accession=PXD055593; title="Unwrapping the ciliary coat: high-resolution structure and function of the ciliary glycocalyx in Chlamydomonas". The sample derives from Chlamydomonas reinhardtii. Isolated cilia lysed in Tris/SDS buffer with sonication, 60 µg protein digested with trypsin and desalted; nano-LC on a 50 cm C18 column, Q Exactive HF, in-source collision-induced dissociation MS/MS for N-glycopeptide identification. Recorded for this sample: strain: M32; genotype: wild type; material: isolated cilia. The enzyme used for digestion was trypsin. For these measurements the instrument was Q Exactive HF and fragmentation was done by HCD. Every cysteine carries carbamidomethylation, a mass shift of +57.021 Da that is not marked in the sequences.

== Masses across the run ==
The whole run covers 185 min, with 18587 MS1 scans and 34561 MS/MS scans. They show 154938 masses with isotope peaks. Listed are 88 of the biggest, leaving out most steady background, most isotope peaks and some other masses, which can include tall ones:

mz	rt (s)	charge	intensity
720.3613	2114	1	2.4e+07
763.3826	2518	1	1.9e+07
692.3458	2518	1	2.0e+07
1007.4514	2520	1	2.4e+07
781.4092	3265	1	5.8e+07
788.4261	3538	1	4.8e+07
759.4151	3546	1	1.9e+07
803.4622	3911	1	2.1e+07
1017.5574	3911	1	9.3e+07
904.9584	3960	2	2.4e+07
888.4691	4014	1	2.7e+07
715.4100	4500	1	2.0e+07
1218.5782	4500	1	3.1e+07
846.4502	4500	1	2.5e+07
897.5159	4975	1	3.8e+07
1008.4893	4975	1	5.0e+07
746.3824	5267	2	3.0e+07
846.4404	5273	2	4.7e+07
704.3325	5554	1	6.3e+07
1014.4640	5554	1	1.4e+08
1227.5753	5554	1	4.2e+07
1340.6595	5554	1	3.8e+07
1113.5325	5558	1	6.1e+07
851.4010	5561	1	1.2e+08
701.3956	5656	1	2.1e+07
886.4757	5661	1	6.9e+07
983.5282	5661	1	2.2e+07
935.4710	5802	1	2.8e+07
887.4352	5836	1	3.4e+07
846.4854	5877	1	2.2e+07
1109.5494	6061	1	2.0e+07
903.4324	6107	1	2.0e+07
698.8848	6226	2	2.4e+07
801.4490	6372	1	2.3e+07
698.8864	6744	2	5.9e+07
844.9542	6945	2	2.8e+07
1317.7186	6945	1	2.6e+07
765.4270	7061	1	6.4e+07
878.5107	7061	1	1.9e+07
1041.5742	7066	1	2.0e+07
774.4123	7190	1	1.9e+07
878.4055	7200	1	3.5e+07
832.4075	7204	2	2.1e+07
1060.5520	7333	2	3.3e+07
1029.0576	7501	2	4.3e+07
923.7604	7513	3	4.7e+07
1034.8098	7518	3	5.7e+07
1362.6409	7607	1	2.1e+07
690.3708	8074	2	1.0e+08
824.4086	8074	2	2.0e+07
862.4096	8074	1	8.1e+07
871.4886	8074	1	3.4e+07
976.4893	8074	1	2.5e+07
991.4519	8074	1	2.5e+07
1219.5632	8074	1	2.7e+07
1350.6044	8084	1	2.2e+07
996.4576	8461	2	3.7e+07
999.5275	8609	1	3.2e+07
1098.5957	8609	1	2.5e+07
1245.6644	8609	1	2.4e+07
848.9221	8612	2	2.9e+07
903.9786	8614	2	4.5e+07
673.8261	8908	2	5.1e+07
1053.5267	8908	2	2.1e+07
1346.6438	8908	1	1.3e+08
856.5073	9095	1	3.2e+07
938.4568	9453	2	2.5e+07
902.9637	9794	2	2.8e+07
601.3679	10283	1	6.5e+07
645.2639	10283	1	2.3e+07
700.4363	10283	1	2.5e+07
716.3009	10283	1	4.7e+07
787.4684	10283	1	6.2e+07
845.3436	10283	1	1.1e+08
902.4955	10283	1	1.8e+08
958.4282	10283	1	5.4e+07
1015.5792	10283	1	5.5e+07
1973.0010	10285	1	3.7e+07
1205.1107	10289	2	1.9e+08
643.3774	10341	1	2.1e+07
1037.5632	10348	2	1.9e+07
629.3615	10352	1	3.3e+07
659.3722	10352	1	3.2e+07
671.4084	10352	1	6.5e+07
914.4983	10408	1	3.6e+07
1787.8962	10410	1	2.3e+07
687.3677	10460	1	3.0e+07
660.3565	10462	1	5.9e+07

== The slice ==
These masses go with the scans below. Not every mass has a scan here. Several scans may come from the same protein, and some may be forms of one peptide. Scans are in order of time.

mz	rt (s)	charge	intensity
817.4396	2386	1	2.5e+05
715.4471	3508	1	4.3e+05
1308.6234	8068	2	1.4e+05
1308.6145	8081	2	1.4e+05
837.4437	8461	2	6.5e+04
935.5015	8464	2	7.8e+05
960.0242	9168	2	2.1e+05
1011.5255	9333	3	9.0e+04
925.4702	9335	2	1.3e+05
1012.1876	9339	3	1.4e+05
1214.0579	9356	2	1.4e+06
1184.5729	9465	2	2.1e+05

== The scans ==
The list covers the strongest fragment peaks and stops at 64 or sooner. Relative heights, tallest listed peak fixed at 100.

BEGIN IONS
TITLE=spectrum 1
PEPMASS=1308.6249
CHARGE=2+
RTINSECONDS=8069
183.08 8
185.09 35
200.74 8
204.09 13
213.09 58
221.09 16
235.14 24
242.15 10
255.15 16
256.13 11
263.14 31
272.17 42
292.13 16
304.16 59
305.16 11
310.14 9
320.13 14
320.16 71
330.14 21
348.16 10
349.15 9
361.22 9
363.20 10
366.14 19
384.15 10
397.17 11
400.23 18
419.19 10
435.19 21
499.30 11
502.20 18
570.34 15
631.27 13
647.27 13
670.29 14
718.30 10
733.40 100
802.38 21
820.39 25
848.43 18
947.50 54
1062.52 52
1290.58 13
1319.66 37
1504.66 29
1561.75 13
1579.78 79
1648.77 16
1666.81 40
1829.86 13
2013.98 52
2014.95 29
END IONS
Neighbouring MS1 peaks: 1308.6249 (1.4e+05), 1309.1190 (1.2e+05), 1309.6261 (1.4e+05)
Peptide call: VYGAPDPSYSPYGSLDVDYAVQPR
Conf.: 99%
Lower-ranked matches: none
Fragment ions:
| m/z | ion |
|---|---|
| 733.40 | y6 |
| 1579.78 | y14 |
| 320.16 | b3 |
| 213.09 | PD internal |
| 947.50 | y8 |
| 1062.52 | y9 |
| 2013.98 | y18 |
| 272.17 | y2 |
| 1666.81 | y15 |
| 1319.66 | y12 |
| 185.09 | PS internal |
| 263.14 | b2 |
| 235.14 | a2 |
| 435.19 | PSYS internal |
| 330.14 | PSY-H2O internal |
| 400.23 | y3 |
| 848.43 | y7 |
| 292.13 | YGA internal |
| 221.09 | YG internal |
| 255.15 | y2-NH3 |
| 570.34 | y5 |
| 1829.86 | y16 |
| 647.27 | PDPSYS internal |
| 397.17 | PDPS internal |
| 499.30 | y4 |
| 348.16 | PSY internal |
| 310.14 | PDP internal |

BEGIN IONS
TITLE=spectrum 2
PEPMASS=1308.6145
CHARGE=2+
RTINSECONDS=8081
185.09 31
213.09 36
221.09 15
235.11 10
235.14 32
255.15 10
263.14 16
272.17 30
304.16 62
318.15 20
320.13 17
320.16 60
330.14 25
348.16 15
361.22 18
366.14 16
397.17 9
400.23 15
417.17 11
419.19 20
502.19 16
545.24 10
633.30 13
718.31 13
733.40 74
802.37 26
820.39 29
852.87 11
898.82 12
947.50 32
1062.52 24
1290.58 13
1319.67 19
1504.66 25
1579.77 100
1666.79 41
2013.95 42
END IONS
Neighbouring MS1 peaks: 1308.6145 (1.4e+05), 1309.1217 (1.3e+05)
Same precursor as scan 1 and at about the same time. Shared peaks include scan 1's y3, y6, y8, y9, y12, y14, y15 and y18.
Peptide call: VYGAPDPSYSPYGSLDVDYAVQPR
Conf.: 90%
Lower-ranked matches: none
Fragment ions:
| m/z | ion |
|---|---|
| 1579.77 | y14 |
| 733.40 | y6 |
| 320.16 | b3 |
| 2013.95 | y18 |
| 1666.79 | y15 |
| 213.09 | PD internal |
| 235.14 | a2 |
| 947.50 | y8 |
| 185.09 | PS internal |
| 272.17 | y2 |
| 330.14 | PSY-H2O internal |
| 1062.52 | y9 |
| 318.15 | PYG internal |
| 1319.67 | y12 |
| 263.14 | b2 |
| 221.09 | YG internal |
| 348.16 | PSY internal |
| 400.23 | y3 |
| 235.11 | YA internal |
| 255.15 | y2-NH3 |
| 397.17 | PDPS internal |

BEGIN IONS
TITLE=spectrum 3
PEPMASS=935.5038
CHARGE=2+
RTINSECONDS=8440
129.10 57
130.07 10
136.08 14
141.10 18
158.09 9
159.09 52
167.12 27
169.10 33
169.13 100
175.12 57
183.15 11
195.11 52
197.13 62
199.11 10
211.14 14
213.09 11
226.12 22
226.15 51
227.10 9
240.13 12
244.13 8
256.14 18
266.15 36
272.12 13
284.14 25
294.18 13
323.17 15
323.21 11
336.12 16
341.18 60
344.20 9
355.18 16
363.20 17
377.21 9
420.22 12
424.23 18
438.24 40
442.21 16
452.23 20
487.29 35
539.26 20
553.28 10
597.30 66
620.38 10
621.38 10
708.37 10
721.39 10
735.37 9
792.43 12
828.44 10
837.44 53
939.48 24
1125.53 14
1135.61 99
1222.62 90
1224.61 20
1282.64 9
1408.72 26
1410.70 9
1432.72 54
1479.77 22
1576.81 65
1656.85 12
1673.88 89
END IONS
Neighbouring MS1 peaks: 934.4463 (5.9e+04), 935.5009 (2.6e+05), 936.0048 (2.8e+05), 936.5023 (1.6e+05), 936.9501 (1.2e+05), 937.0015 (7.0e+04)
Peptide call: VPPPAWSPVFASASVTTR
Conf.: 99%
Lower-ranked matches: none
Fragment ions:
| m/z | ion |
|---|---|
| 169.13 | a2 |
| 1135.61 | y11 |
| 1673.88 | y16 |
| 1576.81 | y15 |
| 197.13 | b2 |
| 175.12 | y1 |
| 837.44 | y16++ |
| 159.09 | immonium W |
| 195.11 | PP internal |
| 266.15 | PPA internal |
| 169.10 | PA internal |
| 167.12 | PP-CO internal |
| 1408.72 | y13 |
| 939.48 | y9 |
| 1479.77 | y14 |
| 452.23 | PPAW internal |
| 539.26 | PPAWS internal |
| 141.10 | PA-CO internal |
| 363.20 | PPPA internal |
| 442.21 | PAWS internal |
| 355.18 | PAW internal |
| 294.18 | b3 |
| 792.43 | y8 |
| 1656.85 | y16-NH3 |
| 721.39 | y7 |
| 828.44 | y16-H2O++ |
| 158.09 | y1-NH3 |
| 735.37 | b7 |
| 344.20 | PVF internal |
| 377.21 | y3 |

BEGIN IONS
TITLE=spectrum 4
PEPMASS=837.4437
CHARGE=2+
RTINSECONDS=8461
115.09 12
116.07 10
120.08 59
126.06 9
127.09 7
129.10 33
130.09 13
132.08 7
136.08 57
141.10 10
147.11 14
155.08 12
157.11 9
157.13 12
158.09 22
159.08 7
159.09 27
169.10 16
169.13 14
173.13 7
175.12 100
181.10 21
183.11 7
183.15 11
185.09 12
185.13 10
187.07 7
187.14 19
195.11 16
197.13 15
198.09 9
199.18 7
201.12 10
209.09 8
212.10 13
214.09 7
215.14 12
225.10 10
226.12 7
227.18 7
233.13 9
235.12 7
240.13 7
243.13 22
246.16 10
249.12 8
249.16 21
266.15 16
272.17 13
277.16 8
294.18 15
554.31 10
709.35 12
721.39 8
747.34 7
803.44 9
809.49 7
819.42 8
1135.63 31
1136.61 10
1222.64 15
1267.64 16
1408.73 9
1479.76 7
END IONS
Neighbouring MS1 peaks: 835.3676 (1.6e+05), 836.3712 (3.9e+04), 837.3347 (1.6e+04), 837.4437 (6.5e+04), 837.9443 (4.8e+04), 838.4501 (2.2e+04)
Compared with scan 3, the neutral mass is about 196.12 Da lighter. The peaks in common include scan 3's y1, y7, y11, y13 and y14.
Peptide call: PPAWSPVFASASVTTR
Conf.: 80%
Lower-ranked matches: none
Fragment ions:
| m/z | ion |
|---|---|
| 175.12 | y1 |
| 120.08 | immonium F |
| 1135.63 | y11 |
| 159.09 | immonium W |
| 158.09 | y1-NH3 |
| 195.11 | b2 |
| 266.15 | b3 |
| 1222.64 | y12 |
| 157.11 | y1-H2O |
| 1408.73 | y13 |
| 721.39 | y7 |
| 1479.76 | y14 |

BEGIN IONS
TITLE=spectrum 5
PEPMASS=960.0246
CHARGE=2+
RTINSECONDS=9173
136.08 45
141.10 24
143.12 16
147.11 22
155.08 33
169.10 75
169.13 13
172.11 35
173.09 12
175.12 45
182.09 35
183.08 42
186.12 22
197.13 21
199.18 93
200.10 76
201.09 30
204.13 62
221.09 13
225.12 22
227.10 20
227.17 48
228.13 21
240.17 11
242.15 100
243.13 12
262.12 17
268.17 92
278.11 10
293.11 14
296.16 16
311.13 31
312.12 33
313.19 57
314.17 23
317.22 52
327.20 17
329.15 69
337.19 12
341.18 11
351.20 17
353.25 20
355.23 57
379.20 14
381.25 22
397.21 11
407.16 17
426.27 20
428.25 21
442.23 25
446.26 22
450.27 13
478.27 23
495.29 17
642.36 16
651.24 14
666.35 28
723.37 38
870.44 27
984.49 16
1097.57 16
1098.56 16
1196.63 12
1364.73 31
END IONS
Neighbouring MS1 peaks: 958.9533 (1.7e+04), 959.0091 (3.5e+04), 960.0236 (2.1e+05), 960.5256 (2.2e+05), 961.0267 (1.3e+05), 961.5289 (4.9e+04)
Peptide call: ILQAEPAVLNFGGYELGK
Conf.: 99%
Lower-ranked matches: none
Fragment ions:
| m/z | ion |
|---|---|
| 199.18 | a2 |
| 268.17 | PAV internal |
| 329.15 | QAE internal |
| 204.13 | y2 |
| 355.23 | b3 |
| 313.19 | LQA internal |
| 317.22 | y3 |
| 227.17 | b2 |
| 136.08 | immonium Y |
| 723.37 | y7 |
| 311.13 | QAE-H2O internal |
| 1364.73 | y13 |
| 666.35 | y6 |
| 870.44 | y8 |
| 442.23 | LQAE internal |
| 186.12 | y2-H2O |
| 381.25 | PAVL internal |
| 147.11 | y1 |
| 446.26 | y4 |
| 428.25 | y4-H2O |
| 426.27 | b4 |
| 495.29 | PAVLN internal |
| 262.12 | FGG internal |
| 407.16 | GGYE internal |
| 327.20 | VLN internal |
| 984.49 | y9 |
| 642.36 | PAVLNF internal |
| 1097.57 | y10 |
| 1196.63 | y11 |
| 278.11 | GGY internal |

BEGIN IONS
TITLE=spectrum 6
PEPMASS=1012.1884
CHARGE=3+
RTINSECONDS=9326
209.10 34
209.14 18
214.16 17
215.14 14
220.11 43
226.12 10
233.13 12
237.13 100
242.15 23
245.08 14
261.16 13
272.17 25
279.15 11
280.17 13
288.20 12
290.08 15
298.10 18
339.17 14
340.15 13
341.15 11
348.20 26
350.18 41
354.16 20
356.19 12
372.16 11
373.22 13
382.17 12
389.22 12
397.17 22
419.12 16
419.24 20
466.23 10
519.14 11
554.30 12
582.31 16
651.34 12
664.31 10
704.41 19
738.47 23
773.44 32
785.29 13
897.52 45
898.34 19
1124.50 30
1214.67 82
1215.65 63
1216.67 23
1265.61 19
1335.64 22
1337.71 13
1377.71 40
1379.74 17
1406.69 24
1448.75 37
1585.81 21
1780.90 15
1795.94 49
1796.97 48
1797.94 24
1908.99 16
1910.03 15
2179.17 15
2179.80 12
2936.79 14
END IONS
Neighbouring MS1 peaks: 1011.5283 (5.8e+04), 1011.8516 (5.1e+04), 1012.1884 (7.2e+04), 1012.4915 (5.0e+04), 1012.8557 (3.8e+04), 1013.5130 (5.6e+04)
Peptide call: VHCEEENLLIPLHAYPVANEALFPTR at M+2
Conf.: 90%
Lower-ranked matches: none
Fragment ions:
| m/z | ion |
|---|---|
| 237.13 | b2 |
| 1214.67 | y11 |
| 1795.94 | y16 |
| 1377.71 | y12 |
| 1448.75 | y13 |
| 1124.50 | b9 |
| 348.20 | PLH internal |
| 397.17 | b3 |
| 1585.81 | y14 |
| 419.24 | PLHA internal |
| 704.41 | y6 |
| 898.34 | b7 |
| 209.14 | a2 |
| 582.31 | PLHAY internal |
| 419.12 | CEE internal |
| 373.22 | y3 |
| 356.19 | y3-NH3 |

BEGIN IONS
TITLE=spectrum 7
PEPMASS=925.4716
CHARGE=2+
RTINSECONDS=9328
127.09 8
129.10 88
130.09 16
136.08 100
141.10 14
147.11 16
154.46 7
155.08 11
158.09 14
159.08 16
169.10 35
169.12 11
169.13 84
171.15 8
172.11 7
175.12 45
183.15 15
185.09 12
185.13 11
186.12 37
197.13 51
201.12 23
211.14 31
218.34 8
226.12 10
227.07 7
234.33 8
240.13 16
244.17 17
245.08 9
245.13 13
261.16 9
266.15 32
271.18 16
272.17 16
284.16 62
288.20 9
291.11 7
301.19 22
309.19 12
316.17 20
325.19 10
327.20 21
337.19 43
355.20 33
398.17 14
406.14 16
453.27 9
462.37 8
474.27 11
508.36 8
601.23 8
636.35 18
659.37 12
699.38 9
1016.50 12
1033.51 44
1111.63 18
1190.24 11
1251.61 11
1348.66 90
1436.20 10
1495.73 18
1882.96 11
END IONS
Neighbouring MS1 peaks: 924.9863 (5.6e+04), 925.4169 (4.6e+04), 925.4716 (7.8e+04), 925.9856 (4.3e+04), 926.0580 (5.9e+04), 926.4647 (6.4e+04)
Peptide call: PVSAFPAFPGNEANYLR
Conf.: 99%
Lower-ranked matches: none
Fragment ions:
| m/z | ion |
|---|---|
| 136.08 | immonium Y |
| 1348.66 | y12 |
| 169.13 | a2 |
| 284.16 | b3 |
| 197.13 | b2 |
| 175.12 | y1 |
| 1033.51 | y9 |
| 337.19 | b4-H2O |
| 169.10 | PA internal |
| 355.20 | b4 |
| 266.15 | b3-H2O |
| 327.20 | a4 |
| 316.17 | AFP internal |
| 636.35 | y5 |
| 1495.73 | y13 |
| 271.18 | y2-NH3 |
| 159.08 | SA internal |
| 141.10 | PA-CO internal |
| 158.09 | y1-NH3 |
| 398.17 | PGNE internal |
| 245.13 | FP internal |
| 155.08 | PG internal |
| 1251.61 | y11 |
| 288.20 | y2 |
| 127.09 | PG-CO internal |

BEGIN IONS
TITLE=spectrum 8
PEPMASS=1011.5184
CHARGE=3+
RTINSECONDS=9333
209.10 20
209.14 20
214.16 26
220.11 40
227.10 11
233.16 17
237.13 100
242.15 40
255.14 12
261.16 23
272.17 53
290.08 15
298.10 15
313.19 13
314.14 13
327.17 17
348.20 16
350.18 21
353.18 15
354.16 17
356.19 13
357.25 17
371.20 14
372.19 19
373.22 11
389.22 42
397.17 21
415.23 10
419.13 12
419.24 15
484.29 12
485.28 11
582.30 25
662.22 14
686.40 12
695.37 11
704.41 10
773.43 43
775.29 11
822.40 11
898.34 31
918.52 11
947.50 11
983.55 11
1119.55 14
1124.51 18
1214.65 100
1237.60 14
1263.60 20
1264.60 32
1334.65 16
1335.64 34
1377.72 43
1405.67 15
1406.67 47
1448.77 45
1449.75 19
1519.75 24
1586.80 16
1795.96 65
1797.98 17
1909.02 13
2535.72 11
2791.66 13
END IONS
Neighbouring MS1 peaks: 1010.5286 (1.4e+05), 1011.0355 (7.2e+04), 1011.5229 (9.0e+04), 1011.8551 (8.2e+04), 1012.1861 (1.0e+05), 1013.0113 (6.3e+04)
Peptide call: VHCEEENLLIPLHAYPVANEALFPTR
Conf.: 90%
Lower-ranked matches: none
Fragment ions:
| m/z | ion |
|---|---|
| 1214.65 | y11 |
| 237.13 | b2 |
| 1795.96 | y16 |
| 1448.77 | y13 |
| 1377.72 | y12 |
| 898.34 | b7 |
| 397.17 | b3 |
| 209.14 | a2 |
| 1124.51 | b9 |
| 1334.65 | b11 |
| 348.20 | PLH internal |
| 419.24 | PLHA internal |
| 1237.60 | b10 |
| 1909.02 | y17 |
| 356.19 | y3-NH3 |
| 419.13 | CEE internal |
| 686.40 | y6-H2O |
| 373.22 | y3 |
| 947.50 | y8 |
| 704.41 | y6 |

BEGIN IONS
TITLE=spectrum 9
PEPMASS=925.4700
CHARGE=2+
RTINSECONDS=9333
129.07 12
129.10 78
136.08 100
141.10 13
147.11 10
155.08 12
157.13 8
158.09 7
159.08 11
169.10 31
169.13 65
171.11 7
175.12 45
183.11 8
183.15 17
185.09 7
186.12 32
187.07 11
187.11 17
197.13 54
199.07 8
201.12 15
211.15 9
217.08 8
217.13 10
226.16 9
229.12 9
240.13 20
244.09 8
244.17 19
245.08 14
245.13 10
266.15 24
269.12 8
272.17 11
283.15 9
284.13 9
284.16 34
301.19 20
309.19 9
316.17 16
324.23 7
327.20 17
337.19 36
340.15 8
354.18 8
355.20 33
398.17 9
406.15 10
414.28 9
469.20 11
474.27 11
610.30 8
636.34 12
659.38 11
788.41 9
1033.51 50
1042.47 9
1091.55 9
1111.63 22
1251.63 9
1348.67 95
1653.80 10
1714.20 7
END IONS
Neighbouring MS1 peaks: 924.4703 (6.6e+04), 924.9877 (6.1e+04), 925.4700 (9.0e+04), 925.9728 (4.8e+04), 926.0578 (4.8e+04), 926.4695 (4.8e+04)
Same precursor as scan 7 and at about the same time. The peaks in common include scan 7's b2, b3, b4, y1, y5, y9, y11 and y12.
Peptide call: PVSAFPAFPGNEANYLR
Conf.: 99%
Lower-ranked matches: none
Fragment ions:
| m/z | ion |
|---|---|
| 136.08 | immonium Y |
| 1348.67 | y12 |
| 169.13 | a2 |
| 197.13 | b2 |
| 1033.51 | y9 |
| 175.12 | y1 |
| 337.19 | b4-H2O |
| 284.16 | b3 |
| 355.20 | b4 |
| 169.10 | PA internal |
| 266.15 | b3-H2O |
| 187.11 | VS internal |
| 327.20 | a4 |
| 316.17 | AFP internal |
| 141.10 | PA-CO internal |
| 155.08 | PG internal |
| 636.34 | y5 |
| 469.20 | PGNEA internal |
| 159.08 | SA internal |
| 1653.80 | y15 |
| 217.13 | FP-CO internal |
| 245.13 | FP internal |
| 1251.63 | y11 |
| 398.17 | PGNE internal |
| 244.09 | NE internal |
| 269.12 | PGN internal |
| 158.09 | y1-NH3 |

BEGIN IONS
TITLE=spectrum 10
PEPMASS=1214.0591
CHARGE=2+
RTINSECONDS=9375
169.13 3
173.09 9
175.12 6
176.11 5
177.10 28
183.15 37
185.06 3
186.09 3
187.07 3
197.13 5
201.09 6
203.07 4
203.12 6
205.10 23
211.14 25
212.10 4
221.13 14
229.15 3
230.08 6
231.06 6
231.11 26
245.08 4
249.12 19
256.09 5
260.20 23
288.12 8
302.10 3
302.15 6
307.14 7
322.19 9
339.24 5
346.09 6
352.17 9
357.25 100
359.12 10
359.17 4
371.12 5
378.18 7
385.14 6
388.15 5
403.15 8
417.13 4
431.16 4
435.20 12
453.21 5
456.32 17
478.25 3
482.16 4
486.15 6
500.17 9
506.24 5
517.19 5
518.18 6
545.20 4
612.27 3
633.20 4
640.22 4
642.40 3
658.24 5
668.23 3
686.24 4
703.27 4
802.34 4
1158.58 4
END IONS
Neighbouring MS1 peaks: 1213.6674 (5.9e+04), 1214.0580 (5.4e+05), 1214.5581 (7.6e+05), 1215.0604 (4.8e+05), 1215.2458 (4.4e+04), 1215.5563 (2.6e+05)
Peptide call: GFFTADDDSAELSANDEWVPLK
Conf.: 90%
Lower-ranked matches: none
Fragment ions:
| m/z | ion |
|---|---|
| 357.25 | y3 |
| 177.10 | a2 |
| 260.20 | y2 |
| 205.10 | b2 |
| 456.32 | y4 |
| 435.20 | b4-H2O |
| 359.12 | NDE internal |
| 352.17 | b3 |
| 288.12 | TAD internal |
| 403.15 | TADD internal |
| 346.09 | DDD internal |
| 388.15 | SAND internal |
| 339.24 | y3-H2O |
| 506.24 | b5-H2O |
| 453.21 | b4 |
| 431.16 | DEW internal |
| 417.13 | ADDD internal |
| 1158.58 | y10 |
| 545.20 | NDEW internal |
| 302.10 | ADD internal |
| 642.40 | y5 |

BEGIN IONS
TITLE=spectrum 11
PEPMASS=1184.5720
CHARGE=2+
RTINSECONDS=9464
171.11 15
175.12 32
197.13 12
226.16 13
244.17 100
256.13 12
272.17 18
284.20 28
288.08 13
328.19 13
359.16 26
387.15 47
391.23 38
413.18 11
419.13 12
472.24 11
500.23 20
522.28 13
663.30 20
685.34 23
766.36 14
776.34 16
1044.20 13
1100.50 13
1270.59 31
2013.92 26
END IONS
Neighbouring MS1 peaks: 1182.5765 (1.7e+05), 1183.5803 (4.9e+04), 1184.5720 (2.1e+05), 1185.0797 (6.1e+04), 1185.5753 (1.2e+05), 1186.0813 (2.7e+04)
Peptide call: GLLAPGMTEEVAVEFCPTQYR
Conf.: 90%
Lower-ranked matches: none
Fragment ions:
| m/z | ion |
|---|---|
| 175.12 | y1 |
| 1270.59 | y10 |
| 284.20 | b3 |
| 2013.92 | y17 |
| 685.34 | y11++ |
| 171.11 | b2 |
| 1100.50 | y8 |

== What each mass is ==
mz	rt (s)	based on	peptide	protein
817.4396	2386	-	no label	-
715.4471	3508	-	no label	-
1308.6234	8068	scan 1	VYGAPDPSYSPYGSLDVDYAVQPR	CFAP221
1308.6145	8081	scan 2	VYGAPDPSYSPYGSLDVDYAVQPR	CFAP221
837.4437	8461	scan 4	PPAWSPVFASASVTTR (uncertain)	RSP6, if the peptide is right
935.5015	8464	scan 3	VPPPAWSPVFASASVTTR	RSP6
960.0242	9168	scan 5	ILQAEPAVLNFGGYELGK	CFAP221
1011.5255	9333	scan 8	VHCEEENLLIPLHAYPVANEALFPTR	CFAP221
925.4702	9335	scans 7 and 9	PVSAFPAFPGNEANYLR	RSP6
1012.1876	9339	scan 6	VHCEEENLLIPLHAYPVANEALFPTR at M+2	CFAP221
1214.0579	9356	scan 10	GFFTADDDSAELSANDEWVPLK	RSP6
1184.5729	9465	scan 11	GLLAPGMTEEVAVEFCPTQYR	CFAP221

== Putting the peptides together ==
- Scans 1, 2, 5, 6, 8 and 11: 4 peptides of Cilia- and flagella-associated protein 221 homolog (CFAP221, A8J6X7). These scans cover residues 114-131, 168-188, 196-221 and 562-585 of its 645 residues.
- Scans 3, 7, 9 and 10: 3 peptides of Flagellar radial spoke protein 6 (RSP6, Q01657). These scans cover residues 236-252, 268-289 and 360-377 of its 459 residues. Scan 4 may belong here too.